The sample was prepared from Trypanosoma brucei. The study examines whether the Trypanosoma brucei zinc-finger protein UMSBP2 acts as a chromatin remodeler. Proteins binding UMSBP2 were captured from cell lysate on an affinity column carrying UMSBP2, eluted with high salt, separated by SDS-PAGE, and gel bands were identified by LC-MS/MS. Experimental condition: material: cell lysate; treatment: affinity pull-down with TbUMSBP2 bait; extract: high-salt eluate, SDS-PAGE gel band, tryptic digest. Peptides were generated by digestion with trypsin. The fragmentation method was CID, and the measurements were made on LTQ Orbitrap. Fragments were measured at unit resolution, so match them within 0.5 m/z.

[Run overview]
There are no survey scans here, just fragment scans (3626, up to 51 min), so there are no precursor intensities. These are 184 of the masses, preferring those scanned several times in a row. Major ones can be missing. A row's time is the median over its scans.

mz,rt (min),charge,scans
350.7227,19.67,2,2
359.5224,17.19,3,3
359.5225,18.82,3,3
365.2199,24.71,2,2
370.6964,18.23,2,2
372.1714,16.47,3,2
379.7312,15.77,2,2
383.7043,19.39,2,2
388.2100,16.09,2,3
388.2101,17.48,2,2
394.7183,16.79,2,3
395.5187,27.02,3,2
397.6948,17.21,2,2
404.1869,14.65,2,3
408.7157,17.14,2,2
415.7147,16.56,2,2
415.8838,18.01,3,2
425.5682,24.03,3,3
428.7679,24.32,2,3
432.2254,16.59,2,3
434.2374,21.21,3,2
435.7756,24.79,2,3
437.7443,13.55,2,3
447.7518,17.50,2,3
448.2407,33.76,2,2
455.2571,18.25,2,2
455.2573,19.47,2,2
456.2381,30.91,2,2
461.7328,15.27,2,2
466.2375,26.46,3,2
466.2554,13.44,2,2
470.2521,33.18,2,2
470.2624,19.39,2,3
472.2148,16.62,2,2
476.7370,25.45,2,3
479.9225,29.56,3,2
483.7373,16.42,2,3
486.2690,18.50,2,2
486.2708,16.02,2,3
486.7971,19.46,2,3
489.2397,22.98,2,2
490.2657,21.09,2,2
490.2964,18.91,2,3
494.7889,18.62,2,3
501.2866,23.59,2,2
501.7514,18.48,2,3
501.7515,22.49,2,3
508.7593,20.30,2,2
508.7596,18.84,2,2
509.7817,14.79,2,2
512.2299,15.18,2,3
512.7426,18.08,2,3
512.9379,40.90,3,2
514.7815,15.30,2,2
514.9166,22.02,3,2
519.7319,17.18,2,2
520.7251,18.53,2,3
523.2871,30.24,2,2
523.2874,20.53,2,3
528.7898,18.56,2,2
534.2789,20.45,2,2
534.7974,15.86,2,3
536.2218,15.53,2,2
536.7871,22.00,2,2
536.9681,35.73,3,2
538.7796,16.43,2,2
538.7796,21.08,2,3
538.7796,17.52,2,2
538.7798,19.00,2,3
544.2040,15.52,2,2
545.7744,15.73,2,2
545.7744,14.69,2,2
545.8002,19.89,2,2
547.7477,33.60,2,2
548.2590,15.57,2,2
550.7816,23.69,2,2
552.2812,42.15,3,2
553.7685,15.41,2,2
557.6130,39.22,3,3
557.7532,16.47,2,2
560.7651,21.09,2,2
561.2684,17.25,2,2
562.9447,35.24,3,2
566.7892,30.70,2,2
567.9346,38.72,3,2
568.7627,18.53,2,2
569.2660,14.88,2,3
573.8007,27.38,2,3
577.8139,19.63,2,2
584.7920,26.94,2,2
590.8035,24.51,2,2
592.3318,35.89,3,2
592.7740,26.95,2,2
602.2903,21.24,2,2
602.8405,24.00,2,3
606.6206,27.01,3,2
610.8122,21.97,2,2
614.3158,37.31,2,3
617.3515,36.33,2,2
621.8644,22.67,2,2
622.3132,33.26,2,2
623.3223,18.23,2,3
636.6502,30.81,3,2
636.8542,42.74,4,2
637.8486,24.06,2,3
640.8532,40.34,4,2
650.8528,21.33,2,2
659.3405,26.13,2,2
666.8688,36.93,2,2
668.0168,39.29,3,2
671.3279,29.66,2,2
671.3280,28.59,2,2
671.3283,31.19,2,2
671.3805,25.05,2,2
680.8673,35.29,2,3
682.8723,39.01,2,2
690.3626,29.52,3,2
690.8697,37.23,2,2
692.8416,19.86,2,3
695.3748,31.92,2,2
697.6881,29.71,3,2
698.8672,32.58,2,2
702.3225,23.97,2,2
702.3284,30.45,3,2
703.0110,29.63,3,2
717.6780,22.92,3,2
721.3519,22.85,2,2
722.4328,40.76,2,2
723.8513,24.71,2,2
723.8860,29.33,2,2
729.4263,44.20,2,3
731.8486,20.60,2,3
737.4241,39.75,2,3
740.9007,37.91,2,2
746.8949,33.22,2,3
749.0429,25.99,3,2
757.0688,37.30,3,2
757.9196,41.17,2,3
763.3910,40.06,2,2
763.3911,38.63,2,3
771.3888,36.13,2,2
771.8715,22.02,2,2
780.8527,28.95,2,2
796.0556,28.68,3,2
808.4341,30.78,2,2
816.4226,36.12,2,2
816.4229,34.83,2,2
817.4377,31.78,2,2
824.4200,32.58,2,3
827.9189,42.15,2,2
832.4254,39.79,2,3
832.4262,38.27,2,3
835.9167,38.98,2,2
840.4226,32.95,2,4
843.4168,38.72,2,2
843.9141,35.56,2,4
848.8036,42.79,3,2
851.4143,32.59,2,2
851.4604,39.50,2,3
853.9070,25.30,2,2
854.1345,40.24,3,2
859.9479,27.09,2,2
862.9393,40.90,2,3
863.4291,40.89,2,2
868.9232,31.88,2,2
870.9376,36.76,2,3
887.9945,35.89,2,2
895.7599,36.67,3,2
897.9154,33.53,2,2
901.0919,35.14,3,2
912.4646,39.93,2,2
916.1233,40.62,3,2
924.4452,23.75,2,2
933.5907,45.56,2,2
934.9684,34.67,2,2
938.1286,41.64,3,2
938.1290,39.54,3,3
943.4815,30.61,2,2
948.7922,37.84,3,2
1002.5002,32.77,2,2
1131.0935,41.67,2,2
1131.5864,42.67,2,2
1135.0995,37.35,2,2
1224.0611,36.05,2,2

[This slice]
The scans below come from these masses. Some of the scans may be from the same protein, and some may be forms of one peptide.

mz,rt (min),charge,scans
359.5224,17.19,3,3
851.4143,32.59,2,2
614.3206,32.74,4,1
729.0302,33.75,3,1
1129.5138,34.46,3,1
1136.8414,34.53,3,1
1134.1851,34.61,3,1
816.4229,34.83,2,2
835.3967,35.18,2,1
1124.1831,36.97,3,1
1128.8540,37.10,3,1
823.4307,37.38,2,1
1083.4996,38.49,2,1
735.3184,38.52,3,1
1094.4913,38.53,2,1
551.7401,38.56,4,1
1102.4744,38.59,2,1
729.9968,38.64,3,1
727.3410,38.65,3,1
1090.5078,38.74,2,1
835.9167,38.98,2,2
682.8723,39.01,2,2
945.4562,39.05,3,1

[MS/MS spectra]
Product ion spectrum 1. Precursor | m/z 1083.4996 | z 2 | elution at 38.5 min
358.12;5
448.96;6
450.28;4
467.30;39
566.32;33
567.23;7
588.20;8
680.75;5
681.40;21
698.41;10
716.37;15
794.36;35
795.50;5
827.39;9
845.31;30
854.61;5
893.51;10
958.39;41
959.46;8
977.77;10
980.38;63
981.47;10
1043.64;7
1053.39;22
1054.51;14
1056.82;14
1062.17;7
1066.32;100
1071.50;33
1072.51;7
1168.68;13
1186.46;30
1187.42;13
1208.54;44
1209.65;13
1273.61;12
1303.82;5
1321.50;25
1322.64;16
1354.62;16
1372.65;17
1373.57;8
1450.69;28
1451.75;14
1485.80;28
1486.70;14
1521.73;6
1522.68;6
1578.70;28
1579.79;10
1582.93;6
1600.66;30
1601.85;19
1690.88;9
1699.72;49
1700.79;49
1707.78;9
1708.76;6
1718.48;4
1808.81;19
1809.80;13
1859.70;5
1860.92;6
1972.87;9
Fragment matches: 358.12 (b3+), 448.96 (y3-H2O+), 450.28 (y3-NH3+), 467.30 (y3+), 566.32 (y4+), 567.23 (y4+ isotope), 588.20 (b5+), 681.40 (y5+), 698.41 (b7-H2O+), 716.37 (b7+), 794.36 (y6+), 795.50 (y6+ isotope), 827.39 (b8-H2O+), 845.31 (b8+), 854.61 (y15++), 893.51 (y7+), 958.39 (b9+), 959.46 (b9+ isotope), 980.38 (y8+), 981.47 (y8+ isotope), 1043.64 (a10+), 1053.39 (b10-H2O+), 1054.51 (b10-H2O+ isotope), 1071.50 (b10+), 1072.51 (b10+ isotope), 1168.68 (b11-H2O+), 1186.46 (b11+), 1187.42 (b11+ isotope), 1208.54 (y10+), 1209.65 (y10+ isotope), 1273.61 (b12+), 1303.82 (y11-H2O+), 1321.50 (y11+), 1322.64 (y11+ isotope), 1354.62 (b13-H2O+), 1372.65 (b13+), 1373.57 (b13+ isotope), 1450.69 (y12+), 1451.75 (y12+ isotope), 1485.80 (b14+), 1486.70 (b14+ isotope), 1521.73 (y13+), 1522.68 (y13+ isotope), 1578.70 (y14+), 1579.79 (y14+ isotope), 1582.93 (b15-H2O+), 1600.66 (b15+), 1601.85 (b15+ isotope), 1690.88 (y15-NH3+), 1699.72 (b16+), 1700.79 (b16+ isotope), 1707.78 (y15+), 1708.76 (y15+ isotope), 1808.81 (y16+), 1809.80 (y16+ isotope), 1859.70 (b17+)
First choice: GHYTEGAELIDSVLDVC(+57.02)C(+57.02)K (prob. 0.99)
Source protein: Tubulin beta chain (TB927.1.2330, Q4GYY6)

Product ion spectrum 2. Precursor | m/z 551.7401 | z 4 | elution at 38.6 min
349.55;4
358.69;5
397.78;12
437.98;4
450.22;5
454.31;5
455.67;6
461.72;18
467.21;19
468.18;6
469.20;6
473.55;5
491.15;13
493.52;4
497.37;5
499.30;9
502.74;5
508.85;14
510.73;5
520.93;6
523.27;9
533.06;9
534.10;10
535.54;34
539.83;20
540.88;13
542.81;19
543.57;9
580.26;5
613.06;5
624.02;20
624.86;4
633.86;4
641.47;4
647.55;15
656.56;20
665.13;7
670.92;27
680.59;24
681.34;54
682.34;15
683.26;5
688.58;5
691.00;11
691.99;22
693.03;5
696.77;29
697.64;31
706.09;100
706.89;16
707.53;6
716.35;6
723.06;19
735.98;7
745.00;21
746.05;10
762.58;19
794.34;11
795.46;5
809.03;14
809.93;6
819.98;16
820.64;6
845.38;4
Compared with scan 1, the neutral mass is about 37.95 Da heavier. Recurring here: that scan's b7+, b8+, y3+, y5+ and y6+.
Fragment matches: 397.78 (y6++), 467.21 (y3+), 468.18 (y3+ isotope), 624.02 (y10++), 656.56 (b12++), 680.59 (y11++), 681.34 (y5+), 682.34 (y5+ isotope), 706.09 (b13++), 716.35 (b7+), 745.00 (y12++), 762.58 (b14++), 794.34 (y6+), 795.46 (y6+ isotope), 809.03 (y14++), 819.98 (b15++), 845.38 (b8+)
First choice: GHYTEGAELIDSVLDVC(+57.02)C(+57.02)K with a calcium ion in place of two protons (+37.947 Da) (unlocalised) (prob. 0.90)
Source protein: Tubulin beta chain (TB927.1.2330, Q4GYY6)

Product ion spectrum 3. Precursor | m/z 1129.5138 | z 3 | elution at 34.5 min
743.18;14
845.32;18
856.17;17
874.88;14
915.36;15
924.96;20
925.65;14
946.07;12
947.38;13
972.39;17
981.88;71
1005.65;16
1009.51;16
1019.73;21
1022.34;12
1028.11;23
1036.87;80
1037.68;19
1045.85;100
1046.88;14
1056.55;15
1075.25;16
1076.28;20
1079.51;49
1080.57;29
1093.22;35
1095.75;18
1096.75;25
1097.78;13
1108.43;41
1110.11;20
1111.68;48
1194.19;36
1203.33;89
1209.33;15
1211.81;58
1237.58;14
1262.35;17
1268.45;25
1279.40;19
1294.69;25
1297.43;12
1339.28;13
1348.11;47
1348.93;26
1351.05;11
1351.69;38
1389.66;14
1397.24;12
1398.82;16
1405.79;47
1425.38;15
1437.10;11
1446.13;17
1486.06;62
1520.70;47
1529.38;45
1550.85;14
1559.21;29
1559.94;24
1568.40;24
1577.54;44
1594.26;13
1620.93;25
Fragment matches: 845.32 (y18++), 924.96 (y19++), 947.38 (b8-H2O+), 981.88 (y20++), 1009.51 (b17-H2O++), 1022.34 (y10+), 1045.85 (y21++), 1076.28 (b9-NH3+), 1079.51 (y11+), 1080.57 (y11+ isotope), 1093.22 (b9+), 1211.81 (y24++), 1237.58 (y13+), 1268.45 (y25++), 1279.40 (b11-H2O+), 1294.69 (y14+), 1297.43 (b11+), 1348.11 (y26++), 1351.69 (y15+), 1405.79 (y27++), 1425.38 (b12+), 1486.06 (y28++), 1520.70 (b29++), 1529.38 (y29++), 1568.40 (b30-H2O++), 1577.54 (b30++)
First choice: EAESC(+57.02)DC(+57.02)LQGFQIC(+57.02)HSLGGGTGSGM(+15.99)GTLLISK (prob. 0.99)
Source protein: Tubulin beta chain (TB927.1.2330, Q4GYY6)

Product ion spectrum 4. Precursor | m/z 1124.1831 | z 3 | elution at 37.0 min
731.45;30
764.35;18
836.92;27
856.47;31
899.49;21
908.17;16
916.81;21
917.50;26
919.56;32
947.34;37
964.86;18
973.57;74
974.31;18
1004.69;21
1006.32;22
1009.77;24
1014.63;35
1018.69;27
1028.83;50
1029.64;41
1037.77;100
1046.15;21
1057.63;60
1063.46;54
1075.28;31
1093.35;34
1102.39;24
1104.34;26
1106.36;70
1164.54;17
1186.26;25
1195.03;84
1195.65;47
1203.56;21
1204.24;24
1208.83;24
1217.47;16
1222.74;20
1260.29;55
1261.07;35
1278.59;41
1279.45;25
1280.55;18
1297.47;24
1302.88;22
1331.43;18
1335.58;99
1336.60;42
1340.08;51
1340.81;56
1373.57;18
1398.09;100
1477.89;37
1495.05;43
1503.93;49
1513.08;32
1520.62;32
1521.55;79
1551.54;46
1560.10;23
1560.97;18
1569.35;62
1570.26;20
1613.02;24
Relative to scan 3, this peptide measures about 15.99 Da lighter. The peaks in common include that scan's b9+ and b11+. Shifted by that mass, divided by the ion's charge: scan 3's b29++ to 1513.08, b30++ to 1569.35, y10+ to 1006.32, y11+ to 1063.46, y14+ to 1278.59.
Fragment matches: 731.45 (y7+), 836.92 (y18++), 916.81 (y19++), 919.56 (y9+), 973.57 (y20++), 1006.32 (y10+), 1014.63 (y29+++), 1018.69 (b17++), 1037.77 (y21++), 1057.63 (y30+++), 1063.46 (y11+), 1075.28 (b19++ or b9-H2O+), 1093.35 (b9+), 1104.34 (b20++), 1164.54 (y12+), 1203.56 (y24++ or y13-H2O+), 1217.47 (b23-H2O++), 1260.29 (y25++), 1278.59 (y14+), 1279.45 (y14+ isotope), 1297.47 (b11+), 1335.58 (y15+), 1336.60 (y15+ isotope), 1340.08 (y26++), 1398.09 (y27++), 1477.89 (y28++), 1513.08 (b29++), 1521.55 (y29++ or b13-NH3+), 1560.10 (b30-H2O++), 1569.35 (b30++)
First choice: EAESC(+57.02)DC(+57.02)LQGFQIC(+57.02)HSLGGGTGSGMGTLLISK (prob. 0.99)
Source protein: Tubulin beta chain (TB927.1.2330, Q4GYY6)

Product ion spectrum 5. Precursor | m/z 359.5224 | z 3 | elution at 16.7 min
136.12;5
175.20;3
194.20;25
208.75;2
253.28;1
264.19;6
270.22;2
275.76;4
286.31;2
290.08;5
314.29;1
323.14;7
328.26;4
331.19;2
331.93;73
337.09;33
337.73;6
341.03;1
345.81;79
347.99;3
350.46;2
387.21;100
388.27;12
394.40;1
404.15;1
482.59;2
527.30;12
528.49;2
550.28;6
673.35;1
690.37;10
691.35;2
Fragment matches: 136.12 (imm Y), 175.20 (y1+), 194.20 (y3++), 264.19 (b4++), 270.22 (b2+), 275.76 (y4++), 290.08 (y2+), 337.09 (b5-H2O++ or b5-NH3++), 345.81 (b5++), 387.21 (y3+), 388.27 (y3+ isotope), 527.30 (b4+), 528.49 (b4+ isotope), 550.28 (y4+), 690.37 (b5+), 691.35 (b5+ isotope)
First choice: LREQYPDR (prob. 0.99)
Source protein: Tubulin beta chain (TB927.1.2330, Q4GYY6)

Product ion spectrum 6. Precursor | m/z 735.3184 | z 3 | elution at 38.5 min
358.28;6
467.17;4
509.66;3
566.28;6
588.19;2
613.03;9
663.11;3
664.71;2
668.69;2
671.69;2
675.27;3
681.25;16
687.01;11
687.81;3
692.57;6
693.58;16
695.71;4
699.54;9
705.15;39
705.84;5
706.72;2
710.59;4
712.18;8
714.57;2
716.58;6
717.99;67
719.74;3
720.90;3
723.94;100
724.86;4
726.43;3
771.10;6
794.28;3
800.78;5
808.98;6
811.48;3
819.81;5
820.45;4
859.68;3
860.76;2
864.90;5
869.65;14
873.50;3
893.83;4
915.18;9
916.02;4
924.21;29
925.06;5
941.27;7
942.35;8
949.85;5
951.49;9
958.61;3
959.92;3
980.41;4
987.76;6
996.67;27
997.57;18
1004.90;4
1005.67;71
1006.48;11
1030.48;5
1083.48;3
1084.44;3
Same neutral mass as scan 2, at another charge and at about the same time. A modification may sit on another residue here, which would move the fragments between the two sites. The peaks in common include that scan's y3+, y5+ and y14++.
Fragment matches: 358.28 (b3+), 467.17 (y3+), 566.28 (y4+), 613.03 (b11++), 681.25 (y5+), 808.98 (y14++), 869.65 (b16++), 873.50 (y15++), 915.18 (y16-H2O++), 924.21 (y16++), 996.67 (b9+ or y17-H2O++), 1005.67 (y17++)
First choice: GHYTEGAELIDSVLDVC(+57.02)C(+57.02)K + a calcium ion in place of two protons (+37.947 Da) (site open) (prob. 0.90)
Source protein: Tubulin beta chain (TB927.1.2330, Q4GYY6)

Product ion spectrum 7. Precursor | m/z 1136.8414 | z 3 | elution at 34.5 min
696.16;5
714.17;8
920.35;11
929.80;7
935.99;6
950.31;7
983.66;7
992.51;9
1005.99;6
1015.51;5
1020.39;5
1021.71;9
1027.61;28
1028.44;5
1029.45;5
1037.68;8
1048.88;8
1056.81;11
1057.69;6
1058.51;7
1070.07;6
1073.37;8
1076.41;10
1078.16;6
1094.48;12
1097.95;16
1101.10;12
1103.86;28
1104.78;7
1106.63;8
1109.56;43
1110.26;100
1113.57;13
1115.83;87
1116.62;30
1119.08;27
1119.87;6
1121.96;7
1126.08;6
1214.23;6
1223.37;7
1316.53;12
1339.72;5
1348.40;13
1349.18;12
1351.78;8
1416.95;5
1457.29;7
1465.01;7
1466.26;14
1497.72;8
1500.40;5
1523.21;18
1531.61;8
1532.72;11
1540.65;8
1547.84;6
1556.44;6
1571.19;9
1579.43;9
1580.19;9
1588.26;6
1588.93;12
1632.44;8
Fragment matches: 696.16 (b6-H2O+), 714.17 (b6+), 1110.26 (y22-H2O++), 1119.08 (y22++), 1348.40 (y26++), 1351.78 (y15+), 1416.95 (y27++), 1466.26 (b28-H2O++), 1531.61 (b29++), 1579.43 (b30-H2O++), 1588.26 (b30++)
First choice: EAESC(+57.02)DC(+57.02)LQGFQIC(+57.02)HSLGGGTGSGM(+15.99)GTLLISK plus a sodium ion in place of a proton (+21.982 Da), site not determined (prob. 0.40)
Source protein: Tubulin beta chain (TB927.1.2330, Q4GYY6), if the peptide is right

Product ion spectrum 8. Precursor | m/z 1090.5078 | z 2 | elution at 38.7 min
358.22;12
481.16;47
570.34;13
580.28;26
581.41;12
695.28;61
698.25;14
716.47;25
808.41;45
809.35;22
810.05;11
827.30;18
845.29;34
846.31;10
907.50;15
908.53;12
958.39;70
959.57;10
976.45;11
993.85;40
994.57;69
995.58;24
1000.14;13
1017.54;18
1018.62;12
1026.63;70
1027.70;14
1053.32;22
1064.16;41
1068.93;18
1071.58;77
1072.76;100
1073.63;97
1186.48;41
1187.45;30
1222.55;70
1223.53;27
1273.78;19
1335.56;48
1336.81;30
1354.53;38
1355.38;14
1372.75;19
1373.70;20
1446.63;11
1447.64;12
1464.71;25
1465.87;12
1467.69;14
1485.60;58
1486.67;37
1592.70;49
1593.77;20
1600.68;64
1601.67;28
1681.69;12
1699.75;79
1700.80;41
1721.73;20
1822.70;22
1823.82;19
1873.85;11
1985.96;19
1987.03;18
Relative to scan 1, the neutral mass is about 14.02 Da heavier. Recurring here: that scan's b3+, b8+, b9+, b10+, b11+, b14+, b15+ and b16+. Moved by the same mass: scan 1's y3+ to 481.16, y4+ to 580.28, y5+ to 695.28, y6+ to 808.41, y7+ to 907.50.
Fragment matches: 358.22 (b3+), 481.16 (y3+), 570.34 (b5-H2O+), 580.28 (y4+), 581.41 (y4+ isotope), 695.28 (y5+), 698.25 (b7-H2O+), 808.41 (y6+), 809.35 (y6+ isotope), 827.30 (b8-H2O+), 845.29 (b8+), 846.31 (b8+ isotope), 907.50 (y7+), 958.39 (b9+), 959.57 (b9+ isotope), 976.45 (y8-H2O+), 993.85 (y17++), 994.57 (y8+), 995.58 (y8+ isotope), 1017.54 (b18++), 1071.58 (b10+), 1186.48 (b11+), 1187.45 (b11+ isotope), 1222.55 (y10+), 1223.53 (y10+ isotope), 1335.56 (y11+), 1354.53 (b13-H2O+), 1355.38 (b13-H2O+ isotope), 1446.63 (y12-H2O+), 1447.64 (y12-NH3+), 1464.71 (y12+), 1465.87 (y12+ isotope), 1467.69 (b14-H2O+), 1485.60 (b14+), 1486.67 (b14+ isotope), 1592.70 (y14+), 1593.77 (y14+ isotope), 1600.68 (b15+), 1601.67 (b15+ isotope), 1681.69 (b16-H2O+), 1699.75 (b16+), 1700.80 (b16+ isotope), 1721.73 (y15+), 1822.70 (y16+), 1823.82 (y16+ isotope), 1985.96 (y17+), 1987.03 (y17+ isotope)
First choice: GHYTEGAELIDSVLDVC(+57.02)C(+71.04)K (prob. 0.90)
Source protein: Tubulin beta chain (TB927.1.2330, Q4GYY6)

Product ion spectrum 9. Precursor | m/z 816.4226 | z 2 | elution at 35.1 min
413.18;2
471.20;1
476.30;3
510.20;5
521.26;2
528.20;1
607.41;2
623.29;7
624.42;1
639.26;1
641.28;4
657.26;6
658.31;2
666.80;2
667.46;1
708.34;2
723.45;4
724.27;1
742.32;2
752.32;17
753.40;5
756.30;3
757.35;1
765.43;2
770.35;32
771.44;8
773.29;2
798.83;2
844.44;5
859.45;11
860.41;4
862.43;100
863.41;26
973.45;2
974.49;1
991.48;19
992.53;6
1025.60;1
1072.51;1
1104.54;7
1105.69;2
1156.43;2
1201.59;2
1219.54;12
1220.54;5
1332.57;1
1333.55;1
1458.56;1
Fragment matches: 413.18 (b4+), 476.30 (y4+), 510.20 (b5-H2O+), 607.41 (y5+), 623.29 (b6-H2O+), 624.42 (b6-H2O+ isotope), 641.28 (b6+), 666.80 (y12++), 708.34 (y6+), 723.45 (y13++), 742.32 (a7+), 752.32 (b7-H2O+), 753.40 (b7-H2O+ isotope), 765.43 (y7+), 770.35 (b7+), 771.44 (b7+ isotope), 844.44 (y8-H2O+), 862.43 (y8+), 863.41 (y8+ isotope), 991.48 (y9+), 992.53 (y9+ isotope), 1104.54 (y10+), 1105.69 (y10+ isotope), 1156.43 (b11+), 1219.54 (y11+), 1220.54 (y11+ isotope)
First choice: SVLIDLEPGTMDSVR (prob. 0.99)
Source protein: Tubulin beta chain (TB927.1.2330, Q4GYY6)

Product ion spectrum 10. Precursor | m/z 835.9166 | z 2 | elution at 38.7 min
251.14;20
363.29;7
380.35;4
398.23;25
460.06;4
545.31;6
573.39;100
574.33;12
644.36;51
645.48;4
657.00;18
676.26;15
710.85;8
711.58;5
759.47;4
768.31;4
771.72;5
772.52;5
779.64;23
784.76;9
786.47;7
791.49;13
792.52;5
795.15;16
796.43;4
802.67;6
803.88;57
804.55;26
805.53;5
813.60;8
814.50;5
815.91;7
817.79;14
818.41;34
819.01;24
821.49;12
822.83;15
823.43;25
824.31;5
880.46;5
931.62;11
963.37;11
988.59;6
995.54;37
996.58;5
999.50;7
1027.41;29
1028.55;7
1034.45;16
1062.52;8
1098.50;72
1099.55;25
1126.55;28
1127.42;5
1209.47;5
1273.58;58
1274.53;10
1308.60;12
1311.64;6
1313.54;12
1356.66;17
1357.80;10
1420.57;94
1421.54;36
Fragment matches: 251.14 (b2+), 363.29 (y3+), 380.35 (b3-H2O+), 398.23 (b3+), 545.31 (b4+), 573.39 (y5+), 574.33 (y5+ isotope), 644.36 (y6+), 645.48 (y6+ isotope), 676.26 (b5+), 710.85 (y12++), 779.64 (y13++), 791.49 (y7+), 792.52 (y7+ isotope), 823.43 (b6+), 824.31 (b6+ isotope), 880.46 (b7+), 995.54 (y9+), 996.58 (y9+ isotope), 999.50 (a8+), 1027.41 (b8+), 1028.55 (b8+ isotope), 1098.50 (b9+), 1099.55 (b9+ isotope), 1126.55 (y10+), 1127.42 (y10+ isotope), 1273.58 (y11+), 1274.53 (y11+ isotope), 1308.60 (b11+), 1420.57 (y12+), 1421.54 (y12+ isotope)
First choice: LHFFMM(+15.99)GFAPLTSR (prob. 0.99)
Source protein: Tubulin beta chain (TB927.1.2330, Q4GYY6)

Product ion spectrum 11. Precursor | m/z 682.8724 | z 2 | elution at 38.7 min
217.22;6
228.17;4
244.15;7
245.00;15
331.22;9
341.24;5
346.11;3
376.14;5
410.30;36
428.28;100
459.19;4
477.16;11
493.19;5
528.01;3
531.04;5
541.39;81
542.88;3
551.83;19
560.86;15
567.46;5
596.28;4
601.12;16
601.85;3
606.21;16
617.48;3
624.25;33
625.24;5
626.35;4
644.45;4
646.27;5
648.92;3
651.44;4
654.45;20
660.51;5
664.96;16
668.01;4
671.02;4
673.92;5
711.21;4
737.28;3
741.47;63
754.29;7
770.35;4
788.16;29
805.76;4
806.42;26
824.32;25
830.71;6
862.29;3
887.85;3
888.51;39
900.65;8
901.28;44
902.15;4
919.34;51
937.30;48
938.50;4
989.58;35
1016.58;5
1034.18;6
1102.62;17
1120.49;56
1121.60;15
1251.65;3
Fragment matches: 217.22 (a2+), 244.15 (y2+), 245.00 (b2+), 331.22 (y3+), 376.14 (b3+), 428.28 (y4+), 459.19 (b4-H2O+), 477.16 (b4+), 541.39 (y5+), 551.83 (y10-H2O++), 560.86 (y10++), 596.28 (a5+), 606.21 (b5-H2O+), 624.25 (b5+), 625.24 (b5+ isotope), 654.45 (y6+), 673.92 (precursor-H2O++), 711.21 (b6+), 741.47 (y7+), 806.42 (b7-H2O+), 824.32 (b7+), 888.51 (y8+), 989.58 (y9+), 1016.58 (b9-H2O+), 1102.62 (y10-H2O+), 1120.49 (y10+), 1121.60 (b10+), 1251.65 (y11+)
First choice: IMMTFSIIPSPK (prob. 0.99)
Source protein: Tubulin beta chain (TB927.1.2330, Q4GYY6)

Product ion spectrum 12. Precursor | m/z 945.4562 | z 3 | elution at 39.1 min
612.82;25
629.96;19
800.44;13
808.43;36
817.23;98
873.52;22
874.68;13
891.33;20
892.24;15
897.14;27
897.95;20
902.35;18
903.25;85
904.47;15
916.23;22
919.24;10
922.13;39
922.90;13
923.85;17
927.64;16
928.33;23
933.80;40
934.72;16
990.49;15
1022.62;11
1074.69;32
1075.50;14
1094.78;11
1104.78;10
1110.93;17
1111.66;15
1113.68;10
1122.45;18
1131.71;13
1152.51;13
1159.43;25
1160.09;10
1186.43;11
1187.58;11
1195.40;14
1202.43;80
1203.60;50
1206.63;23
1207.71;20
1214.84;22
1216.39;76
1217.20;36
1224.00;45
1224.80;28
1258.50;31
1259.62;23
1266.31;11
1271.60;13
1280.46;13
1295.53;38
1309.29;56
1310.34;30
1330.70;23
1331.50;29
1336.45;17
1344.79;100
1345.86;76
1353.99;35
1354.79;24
Fragment matches: 612.82 (b11++), 817.23 (y8+), 873.52 (b15++), 990.49 (b9+), 1074.69 (y19++), 1159.43 (b22++), 1195.40 (y21++), 1206.63 (b11-H2O+), 1207.71 (b11-H2O+ isotope), 1216.39 (b23++), 1224.00 (y22++), 1309.29 (b24++), 1344.79 (b25++), 1353.99 (y24++)
First choice: AGPYGQIFRPDNFIFGQSGAGNNWAK and a sodium ion in place of a proton (+21.982 Da), position not fixed by the fragments (prob. 0.90)
Source protein: Tubulin beta chain (TB927.1.2330, Q4GYY6)

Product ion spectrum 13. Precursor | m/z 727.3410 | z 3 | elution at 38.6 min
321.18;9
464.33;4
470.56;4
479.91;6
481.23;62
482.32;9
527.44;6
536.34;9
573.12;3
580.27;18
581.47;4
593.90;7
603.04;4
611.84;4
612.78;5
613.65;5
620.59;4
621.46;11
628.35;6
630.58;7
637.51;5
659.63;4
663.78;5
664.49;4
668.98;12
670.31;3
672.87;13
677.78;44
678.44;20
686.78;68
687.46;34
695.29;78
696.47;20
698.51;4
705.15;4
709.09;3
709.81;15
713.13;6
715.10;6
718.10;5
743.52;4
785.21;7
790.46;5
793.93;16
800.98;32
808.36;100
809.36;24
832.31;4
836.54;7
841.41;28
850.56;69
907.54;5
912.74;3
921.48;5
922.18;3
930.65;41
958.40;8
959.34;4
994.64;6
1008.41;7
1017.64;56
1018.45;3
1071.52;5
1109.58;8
The same neutral mass as scan 8, in a different charge state and at about the same time. Shared peaks include that scan's b9+, b10+, b18++, y3+, y4+, y5+, y6+ and y7+.
Fragment matches: 321.18 (y2+), 479.91 (b9++), 481.23 (y3+), 482.32 (y3+ isotope), 536.34 (b10++), 580.27 (y4+), 593.90 (b11++), 611.84 (y10++), 677.78 (b13-H2O++), 686.78 (b13++), 695.29 (y5+), 696.47 (y5+ isotope), 743.52 (b14++), 790.46 (y6-H2O+), 800.98 (b15++), 808.36 (y6+), 809.36 (y6+ isotope), 841.41 (b16-H2O++), 850.56 (b16++), 907.54 (y7+), 930.65 (b17++), 958.40 (b9+), 959.34 (b9+ isotope), 1017.64 (b18++), 1071.52 (b10+), 1109.58 (y9+)
First choice: GHYTEGAELIDSVLDVC(+57.02)C(+71.04)K (prob. 0.90)
Source protein: Tubulin beta chain (TB927.1.2330, Q4GYY6)

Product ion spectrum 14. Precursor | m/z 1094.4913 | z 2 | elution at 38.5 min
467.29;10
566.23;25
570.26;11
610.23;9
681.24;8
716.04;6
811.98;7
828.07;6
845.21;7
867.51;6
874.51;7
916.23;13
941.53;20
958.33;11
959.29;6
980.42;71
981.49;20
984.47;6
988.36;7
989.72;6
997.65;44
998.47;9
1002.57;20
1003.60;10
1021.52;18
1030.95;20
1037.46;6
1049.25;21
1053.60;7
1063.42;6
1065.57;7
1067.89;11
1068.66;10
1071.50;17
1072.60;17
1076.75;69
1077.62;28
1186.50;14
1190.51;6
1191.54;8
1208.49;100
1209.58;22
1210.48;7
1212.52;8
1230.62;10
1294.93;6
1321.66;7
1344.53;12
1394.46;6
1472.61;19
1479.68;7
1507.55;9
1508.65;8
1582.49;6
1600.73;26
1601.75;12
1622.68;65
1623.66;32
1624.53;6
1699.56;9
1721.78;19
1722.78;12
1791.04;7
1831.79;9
Relative to scan 1, the neutral mass is about 21.98 Da heavier. The peaks in common include that scan's b8+, b9+, b10+, y3+, y4+, y5+ and y8+. Shifted by that mass: that scan's b11+ to 1208.49, b13+ to 1394.46, b14+ to 1507.55, b15+ to 1622.68, b16+ to 1721.78.
Fragment matches: 467.29 (y3+), 566.23 (y4+), 570.26 (b5-H2O+), 681.24 (y5+), 811.98 (b15++), 845.21 (b8+), 916.23 (y16++), 941.53 (b17++), 958.33 (b9+), 959.29 (b9+ isotope), 980.42 (y8+), 981.49 (y8+ isotope), 988.36 (y17-H2O++), 997.65 (y17++), 1021.52 (b18++), 1053.60 (b10-H2O+), 1071.50 (b10+), 1190.51 (b11-H2O+), 1208.49 (b11+), 1209.58 (b11+ isotope), 1212.52 (y10-H2O+), 1230.62 (y10+), 1394.46 (b13+), 1472.61 (y12+), 1479.68 (a14+), 1507.55 (b14+), 1508.65 (b14+ isotope), 1600.73 (y14+), 1601.75 (y14+ isotope), 1622.68 (b15+), 1623.66 (b15+ isotope), 1721.78 (b16+), 1722.78 (b16+ isotope)
First choice: GHYTEGAELIDSVLDVC(+57.02)C(+57.02)K with a sodium ion in place of a proton (+21.982 Da) (unlocalised) (prob. 0.90)
Source protein: Tubulin beta chain (TB927.1.2330, Q4GYY6)

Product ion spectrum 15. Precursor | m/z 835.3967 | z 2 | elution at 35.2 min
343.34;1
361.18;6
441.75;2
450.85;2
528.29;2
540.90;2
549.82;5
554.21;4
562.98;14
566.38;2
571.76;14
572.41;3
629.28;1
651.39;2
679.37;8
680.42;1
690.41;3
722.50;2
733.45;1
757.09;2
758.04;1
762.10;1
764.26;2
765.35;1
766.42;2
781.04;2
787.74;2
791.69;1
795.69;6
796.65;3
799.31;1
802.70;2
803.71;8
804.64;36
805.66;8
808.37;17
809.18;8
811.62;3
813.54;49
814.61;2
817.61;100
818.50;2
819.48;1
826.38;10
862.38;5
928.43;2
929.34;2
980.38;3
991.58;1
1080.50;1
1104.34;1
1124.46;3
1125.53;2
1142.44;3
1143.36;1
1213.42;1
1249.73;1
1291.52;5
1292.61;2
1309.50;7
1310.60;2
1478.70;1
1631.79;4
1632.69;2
Fragment matches: 361.18 (y3+), 679.37 (b6+), 680.42 (b6+ isotope), 690.41 (y6-H2O+), 808.37 (b7+), 809.18 (b7+ isotope), 826.38 (precursor-H2O++), 862.38 (y8+), 1291.52 (b12-H2O+), 1292.61 (b12-H2O+ isotope), 1309.50 (b12+), 1310.60 (b12+ isotope)
First choice: SVLIDLEPGTMDSVR + a calcium ion in place of two protons (+37.947 Da) (site open) (prob. 0.40)
Source protein: Tubulin beta chain (TB927.1.2330, Q4GYY6), if the peptide is right

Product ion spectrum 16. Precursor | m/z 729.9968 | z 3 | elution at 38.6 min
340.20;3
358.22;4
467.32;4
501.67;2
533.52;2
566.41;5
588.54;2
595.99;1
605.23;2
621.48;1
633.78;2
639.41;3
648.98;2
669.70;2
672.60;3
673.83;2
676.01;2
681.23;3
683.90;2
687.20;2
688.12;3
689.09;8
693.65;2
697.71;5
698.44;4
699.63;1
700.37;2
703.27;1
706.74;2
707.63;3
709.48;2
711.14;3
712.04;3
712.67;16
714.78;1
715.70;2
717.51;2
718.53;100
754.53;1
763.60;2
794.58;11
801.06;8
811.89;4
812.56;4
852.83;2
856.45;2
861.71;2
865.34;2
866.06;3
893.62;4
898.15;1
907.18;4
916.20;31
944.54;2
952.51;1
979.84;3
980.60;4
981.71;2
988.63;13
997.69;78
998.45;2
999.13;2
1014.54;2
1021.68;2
Same neutral mass as scan 14, in a different charge state and at about the same time. The peaks in common include that scan's y3+, y4+, y8+, y16++ and y17++.
Fragment matches: 340.20 (b3-H2O+), 358.22 (b3+), 467.32 (y3+), 566.41 (y4+), 672.60 (y11++), 689.09 (b13-H2O++), 794.58 (y6+), 801.06 (y14++), 861.71 (b16++), 893.62 (y7+), 916.20 (y16++), 980.60 (y8+), 981.71 (y8+ isotope), 988.63 (y17-H2O++), 997.69 (y17++)
First choice: GHYTEGAELIDSVLDVC(+57.02)C(+57.02)K with a sodium ion in place of a proton (+21.982 Da); the site is not settled (prob. 0.90)
Source protein: Tubulin beta chain (TB927.1.2330, Q4GYY6)

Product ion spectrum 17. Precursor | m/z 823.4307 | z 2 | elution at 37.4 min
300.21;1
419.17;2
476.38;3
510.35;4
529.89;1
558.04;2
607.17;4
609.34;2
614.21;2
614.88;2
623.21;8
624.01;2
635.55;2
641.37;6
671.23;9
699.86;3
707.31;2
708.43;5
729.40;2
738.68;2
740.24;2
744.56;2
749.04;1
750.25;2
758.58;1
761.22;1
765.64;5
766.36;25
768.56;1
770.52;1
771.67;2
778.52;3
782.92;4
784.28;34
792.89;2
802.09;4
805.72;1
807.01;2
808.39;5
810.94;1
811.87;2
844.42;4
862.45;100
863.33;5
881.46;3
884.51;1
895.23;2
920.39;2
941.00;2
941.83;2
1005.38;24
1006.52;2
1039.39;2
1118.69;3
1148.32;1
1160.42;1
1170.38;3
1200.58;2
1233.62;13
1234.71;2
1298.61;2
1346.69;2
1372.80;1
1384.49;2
Against scan 9, the neutral mass is about 14.02 Da heavier. Shared peaks include scan 9's b6+, y4+, y5+, y6+ and y8+. Moved by the same mass: that scan's b7+ to 784.28, y9+ to 1005.38, y10+ to 1118.69, y11+ to 1233.62.
Fragment matches: 476.38 (y4+), 510.35 (b5-H2O+), 607.17 (y5+), 623.21 (b6-H2O+), 624.01 (b6-H2O+ isotope), 641.37 (b6+), 708.43 (y6+), 766.36 (b7-H2O+), 784.28 (b7+), 844.42 (y8-H2O+), 862.45 (y8+), 863.33 (y8+ isotope), 881.46 (b8+), 1005.38 (y9+), 1006.52 (y9+ isotope), 1039.39 (b10+), 1118.69 (y10+), 1233.62 (y11+), 1234.71 (y11+ isotope)
First choice: SVLIDLE(+14.02)PGTMDSVR (prob. 0.90)
Source protein: Tubulin beta chain (TB927.1.2330, Q4GYY6)

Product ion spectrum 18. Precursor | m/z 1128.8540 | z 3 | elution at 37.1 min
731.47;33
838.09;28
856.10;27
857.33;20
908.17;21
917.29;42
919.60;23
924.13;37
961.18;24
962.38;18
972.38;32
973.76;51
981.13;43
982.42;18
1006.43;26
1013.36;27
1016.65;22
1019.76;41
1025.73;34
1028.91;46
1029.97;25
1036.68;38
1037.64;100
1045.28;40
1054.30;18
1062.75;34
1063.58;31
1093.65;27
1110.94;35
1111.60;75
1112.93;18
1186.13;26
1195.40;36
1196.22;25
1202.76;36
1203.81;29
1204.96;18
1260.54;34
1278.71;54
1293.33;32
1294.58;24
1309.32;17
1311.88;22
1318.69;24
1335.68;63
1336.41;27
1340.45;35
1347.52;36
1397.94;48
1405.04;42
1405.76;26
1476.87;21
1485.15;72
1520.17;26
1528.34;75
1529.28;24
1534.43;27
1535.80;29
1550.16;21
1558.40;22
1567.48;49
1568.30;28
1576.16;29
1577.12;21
Relative to scan 4, the neutral mass is about 14.01 Da heavier. Shared peaks include that scan's y14+, y15+, y19++, y20++, y21++, y25++, y26++ and y27++. Shifted by that mass, divided by the ion's charge: that scan's b17++ to 1025.73, b30++ to 1576.16, y28++ to 1485.15.
Fragment matches: 731.47 (y7+), 917.29 (y19++), 919.60 (y9+), 973.76 (y20++), 1006.43 (y10+), 1016.65 (b17-H2O++), 1025.73 (b17++), 1037.64 (y21++), 1054.30 (b18++), 1110.94 (b20++ or y22++), 1260.54 (y25++), 1278.71 (y14+), 1318.69 (y15-NH3+ or b25-H2O++), 1335.68 (y15+), 1340.45 (y26++), 1397.94 (y27++), 1485.15 (y28++), 1528.34 (y29++), 1535.80 (y17+), 1576.16 (b30++)
First choice: EAESC(+71.04)DC(+57.02)LQGFQIC(+57.02)HSLGGGTGSGMGTLLISK (prob. 0.70)
Source protein: Tubulin beta chain (TB927.1.2330, Q4GYY6), if the peptide is right

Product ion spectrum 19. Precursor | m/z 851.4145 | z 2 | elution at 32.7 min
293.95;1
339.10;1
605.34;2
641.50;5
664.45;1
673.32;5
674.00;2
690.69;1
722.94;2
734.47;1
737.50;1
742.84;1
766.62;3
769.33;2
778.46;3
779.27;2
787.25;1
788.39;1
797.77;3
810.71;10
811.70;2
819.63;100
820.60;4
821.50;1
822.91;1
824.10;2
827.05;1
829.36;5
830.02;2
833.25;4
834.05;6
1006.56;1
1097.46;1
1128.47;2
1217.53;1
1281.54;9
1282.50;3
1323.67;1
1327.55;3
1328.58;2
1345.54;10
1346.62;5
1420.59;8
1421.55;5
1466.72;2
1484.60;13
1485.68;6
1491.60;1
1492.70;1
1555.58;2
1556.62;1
Fragment matches: 673.32 (y11++), 722.94 (y12++), 766.62 (y13++), 819.63 (b8+), 820.60 (b8+ isotope), 1327.55 (y11-H2O+), 1345.54 (y11+), 1346.62 (y11+ isotope), 1484.60 (b13+), 1485.68 (b13+ isotope)
First choice: GLSVPELTQQM(+15.99)FDAK and a sodium ion in place of a proton (+21.982 Da), position not fixed by the fragments (prob. 0.90)
Source protein: Tubulin beta chain (TB927.1.2330, Q4GYY6)

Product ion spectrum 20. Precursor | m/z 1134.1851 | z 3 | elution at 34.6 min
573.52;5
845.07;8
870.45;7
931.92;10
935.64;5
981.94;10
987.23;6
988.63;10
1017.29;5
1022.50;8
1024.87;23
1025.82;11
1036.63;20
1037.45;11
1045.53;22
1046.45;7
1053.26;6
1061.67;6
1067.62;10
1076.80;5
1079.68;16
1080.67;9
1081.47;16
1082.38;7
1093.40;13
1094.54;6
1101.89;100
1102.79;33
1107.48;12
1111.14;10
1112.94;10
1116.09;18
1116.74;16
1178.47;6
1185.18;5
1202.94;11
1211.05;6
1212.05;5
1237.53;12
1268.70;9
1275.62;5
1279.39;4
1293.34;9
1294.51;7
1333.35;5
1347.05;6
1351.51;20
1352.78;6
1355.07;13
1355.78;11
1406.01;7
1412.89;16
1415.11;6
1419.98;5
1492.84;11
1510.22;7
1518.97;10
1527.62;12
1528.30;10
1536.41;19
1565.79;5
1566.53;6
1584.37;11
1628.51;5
Compared with scan 3, this peptide measures about 14.01 Da heavier. Shared peaks include scan 3's y10+, y11+, y13+, y15+, y18++ and y20++. Moved by the same mass, divided by the ion's charge: scan 3's b9+ to 1107.48, b30++ to 1584.37, y27++ to 1412.89, y28++ to 1492.84, y29++ to 1536.41.
Fragment matches: 573.52 (y5+), 845.07 (y18++), 935.64 (y9+), 981.94 (y20++), 1022.50 (y10+), 1036.63 (y21-H2O++), 1067.62 (y30+++), 1079.68 (y11+), 1080.67 (y11+ isotope), 1101.89 (b20-H2O++), 1107.48 (b9+), 1111.14 (b20++), 1237.53 (y13+), 1293.34 (b11-H2O+), 1351.51 (y15+), 1355.07 (y26++ or b26-H2O++), 1412.89 (y27++), 1492.84 (y28++), 1536.41 (y29++), 1584.37 (b30++)
First choice: EAESC(+57.02)DC(+71.04)LQGFQIC(+57.02)HSLGGGTGSGM(+15.99)GTLLISK (prob. 0.70)
Source protein: Tubulin beta chain (TB927.1.2330, Q4GYY6), if the peptide is right

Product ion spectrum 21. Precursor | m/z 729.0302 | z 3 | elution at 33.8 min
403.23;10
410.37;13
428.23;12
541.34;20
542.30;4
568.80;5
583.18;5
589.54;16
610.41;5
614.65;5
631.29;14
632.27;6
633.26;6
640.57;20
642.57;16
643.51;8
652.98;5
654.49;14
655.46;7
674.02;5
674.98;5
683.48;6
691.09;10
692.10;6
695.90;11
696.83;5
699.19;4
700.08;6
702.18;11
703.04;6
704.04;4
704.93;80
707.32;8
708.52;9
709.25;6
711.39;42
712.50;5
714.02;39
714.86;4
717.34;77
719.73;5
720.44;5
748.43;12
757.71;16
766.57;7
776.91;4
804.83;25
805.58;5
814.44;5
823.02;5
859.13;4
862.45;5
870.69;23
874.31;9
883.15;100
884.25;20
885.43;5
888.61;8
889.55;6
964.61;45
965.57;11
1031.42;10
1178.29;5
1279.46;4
Compared with scan 11, the neutral mass is about 820.34 Da heavier. Recurring here: that scan's y4+, y5+, y6+ and y8+.
Fragment matches: 403.23 (b3-H2O+), 410.37 (y4-H2O+), 428.23 (y4+), 541.34 (y5+), 542.30 (y5+ isotope), 568.80 (y10++), 633.26 (b5+), 640.57 (b10-H2O++), 642.57 (y11++), 654.49 (y6+), 655.46 (y6+ isotope), 714.02 (b11-H2O++), 766.57 (b12++), 776.91 (y13++), 823.02 (b13++), 870.69 (b14-H2O++ or y8-H2O+), 883.15 (y15++), 888.61 (y8+), 889.55 (y8+ isotope), 964.61 (y16++), 1031.42 (b8-H2O+)
First choice: EQYPDRIM(+15.99)M(+15.99)TFSIIPSPK (prob. 0.99)
Source protein: Tubulin beta chain (TB927.1.2330, Q4GYY6)

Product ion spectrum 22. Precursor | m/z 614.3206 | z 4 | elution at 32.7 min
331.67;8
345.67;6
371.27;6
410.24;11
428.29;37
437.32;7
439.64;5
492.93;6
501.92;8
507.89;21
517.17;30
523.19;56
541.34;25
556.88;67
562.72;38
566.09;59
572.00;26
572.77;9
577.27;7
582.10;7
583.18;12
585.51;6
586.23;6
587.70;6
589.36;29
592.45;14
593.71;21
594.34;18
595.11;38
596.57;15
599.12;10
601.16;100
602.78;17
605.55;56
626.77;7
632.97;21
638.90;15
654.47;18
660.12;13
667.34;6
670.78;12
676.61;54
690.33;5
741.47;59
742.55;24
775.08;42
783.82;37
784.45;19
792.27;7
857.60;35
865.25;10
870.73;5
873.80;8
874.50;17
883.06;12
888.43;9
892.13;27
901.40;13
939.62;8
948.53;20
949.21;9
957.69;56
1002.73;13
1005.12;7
Compared with scan 21, the neutral mass is about 269.18 Da heavier. Recurring here: that scan's y4+, y5+, y6+, y8+ and y15++. Shifted by that mass, divided by the ion's charge: that scan's b12++ to 901.40 (b14++ here), b13++ to 957.69 (b15++ here).
Fragment matches: 345.67 (b5++), 410.24 (y4-H2O+), 428.29 (y4+), 523.19 (b12+++), 541.34 (y5+), 556.88 (y14+++), 601.16 (b14+++), 638.90 (b15+++), 654.47 (y6+), 660.12 (b10++), 676.61 (b16+++), 690.33 (b5+), 741.47 (y7+), 742.55 (y7+ isotope), 783.82 (b12++), 857.60 (b13++), 883.06 (y15++), 888.43 (y8+), 892.13 (b14-H2O++), 901.40 (b14++), 948.53 (b15-H2O++), 957.69 (b15++), 1005.12 (b16-H2O++)
First choice: LREQYPDRIM(+15.99)M(+15.99)TFSIIPSPK (prob. 0.99)
Source protein: Tubulin beta chain (TB927.1.2330, Q4GYY6)

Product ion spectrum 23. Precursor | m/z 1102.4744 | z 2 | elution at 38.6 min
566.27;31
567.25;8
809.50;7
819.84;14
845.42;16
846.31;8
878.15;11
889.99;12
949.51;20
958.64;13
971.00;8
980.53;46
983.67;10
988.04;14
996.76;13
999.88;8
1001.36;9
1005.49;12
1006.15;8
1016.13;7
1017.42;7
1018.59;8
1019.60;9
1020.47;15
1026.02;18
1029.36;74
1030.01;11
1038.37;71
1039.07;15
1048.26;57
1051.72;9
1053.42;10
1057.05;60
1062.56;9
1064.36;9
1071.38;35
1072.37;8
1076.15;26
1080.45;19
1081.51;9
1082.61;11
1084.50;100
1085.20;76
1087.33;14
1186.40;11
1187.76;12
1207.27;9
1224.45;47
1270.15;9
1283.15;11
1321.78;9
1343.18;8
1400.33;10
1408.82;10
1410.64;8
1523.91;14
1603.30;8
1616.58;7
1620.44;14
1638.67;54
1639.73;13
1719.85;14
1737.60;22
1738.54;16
Relative to scan 1, this peptide measures about 37.95 Da heavier. The peaks in common include that scan's b8+, b10+, y4+ and y8+. Moved by the same mass: scan 1's b11+ to 1224.45, b13+ to 1410.64, b15+ to 1638.67, b16+ to 1737.60, y14+ to 1616.58.
Fragment matches: 566.27 (y4+), 567.25 (y4+ isotope), 845.42 (b8+), 846.31 (b8+ isotope), 949.51 (b17++), 980.53 (y8+), 1005.49 (y17++), 1029.36 (b18++), 1053.42 (b10-H2O+), 1071.38 (b10+), 1072.37 (b10+ isotope), 1224.45 (b11+), 1410.64 (b13+), 1616.58 (y14+), 1638.67 (b15+), 1639.73 (b15+ isotope), 1719.85 (b16-H2O+), 1737.60 (b16+), 1738.54 (b16+ isotope)
First choice: GHYTEGAELIDSVLDVC(+57.02)C(+57.02)K with a calcium ion in place of two protons (+37.947 Da) (unlocalised) (prob. 0.90)
Source protein: Tubulin beta chain (TB927.1.2330, Q4GYY6)

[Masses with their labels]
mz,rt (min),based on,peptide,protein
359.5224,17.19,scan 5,LREQYPDR,Tubulin beta chain (Q4GYY6)
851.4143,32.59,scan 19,"GLSVPELTQQM(+15.99)FDAK, carrying a sodium ion in place of a proton (+21.982 Da) at an undetermined site",Tubulin beta chain (Q4GYY6)
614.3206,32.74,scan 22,LREQYPDRIM(+15.99)M(+15.99)TFSIIPSPK,Tubulin beta chain (Q4GYY6)
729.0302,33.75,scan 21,EQYPDRIM(+15.99)M(+15.99)TFSIIPSPK,Tubulin beta chain (Q4GYY6)
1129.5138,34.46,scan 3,EAESC(+57.02)DC(+57.02)LQGFQIC(+57.02)HSLGGGTGSGM(+15.99)GTLLISK,Tubulin beta chain (Q4GYY6)
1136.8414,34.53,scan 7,"EAESC(+57.02)DC(+57.02)LQGFQIC(+57.02)HSLGGGTGSGM(+15.99)GTLLISK plus a sodium ion in place of a proton (+21.982 Da), site not determined (only a guess)","Tubulin beta chain (Q4GYY6), if the peptide is right"
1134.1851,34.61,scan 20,EAESC(+57.02)DC(+71.04)LQGFQIC(+57.02)HSLGGGTGSGM(+15.99)GTLLISK (uncertain),"Tubulin beta chain (Q4GYY6), if the peptide is right"
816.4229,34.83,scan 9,SVLIDLEPGTMDSVR,Tubulin beta chain (Q4GYY6)
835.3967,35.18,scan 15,SVLIDLEPGTMDSVR with a calcium ion in place of two protons (+37.947 Da); the site is not settled (only a guess),"Tubulin beta chain (Q4GYY6), if the peptide is right"
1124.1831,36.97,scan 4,EAESC(+57.02)DC(+57.02)LQGFQIC(+57.02)HSLGGGTGSGMGTLLISK,Tubulin beta chain (Q4GYY6)
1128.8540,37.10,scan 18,EAESC(+71.04)DC(+57.02)LQGFQIC(+57.02)HSLGGGTGSGMGTLLISK (uncertain),"Tubulin beta chain (Q4GYY6), if the peptide is right"
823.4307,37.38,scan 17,SVLIDLE(+14.02)PGTMDSVR,Tubulin beta chain (Q4GYY6)
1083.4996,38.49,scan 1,GHYTEGAELIDSVLDVC(+57.02)C(+57.02)K,Tubulin beta chain (Q4GYY6)
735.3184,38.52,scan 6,GHYTEGAELIDSVLDVC(+57.02)C(+57.02)K with a calcium ion in place of two protons (+37.947 Da); the site is not settled,Tubulin beta chain (Q4GYY6)
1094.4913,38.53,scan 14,GHYTEGAELIDSVLDVC(+57.02)C(+57.02)K with a sodium ion in place of a proton (+21.982 Da) (unlocalised),Tubulin beta chain (Q4GYY6)
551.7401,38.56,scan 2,GHYTEGAELIDSVLDVC(+57.02)C(+57.02)K with a calcium ion in place of two protons (+37.947 Da) (unlocalised),Tubulin beta chain (Q4GYY6)
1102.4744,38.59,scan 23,GHYTEGAELIDSVLDVC(+57.02)C(+57.02)K with a calcium ion in place of two protons (+37.947 Da); the site is not settled,Tubulin beta chain (Q4GYY6)
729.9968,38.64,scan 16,GHYTEGAELIDSVLDVC(+57.02)C(+57.02)K with a sodium ion in place of a proton (+21.982 Da) (unlocalised),Tubulin beta chain (Q4GYY6)
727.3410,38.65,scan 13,GHYTEGAELIDSVLDVC(+57.02)C(+71.04)K,Tubulin beta chain (Q4GYY6)
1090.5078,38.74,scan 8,GHYTEGAELIDSVLDVC(+57.02)C(+71.04)K,Tubulin beta chain (Q4GYY6)
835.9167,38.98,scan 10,LHFFMM(+15.99)GFAPLTSR,Tubulin beta chain (Q4GYY6)
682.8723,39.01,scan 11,IMMTFSIIPSPK,Tubulin beta chain (Q4GYY6)
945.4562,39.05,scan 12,"AGPYGQIFRPDNFIFGQSGAGNNWAK and a sodium ion in place of a proton (+21.982 Da), position not fixed by the fragments",Tubulin beta chain (Q4GYY6)

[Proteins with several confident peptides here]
- Scans 1, 2, 3, 4, 5, 6, 8, 9, 10, 11, 12, 13, 14, 16, 17, 19, 21, 22 and 23: 10 peptides of Tubulin beta chain (TB927.1.2330, Q4GYY6). These scans cover residues 63-174, 263-276 and 283-297 of its 442 residues. Scans 7, 15, 18 and 20 may belong here too.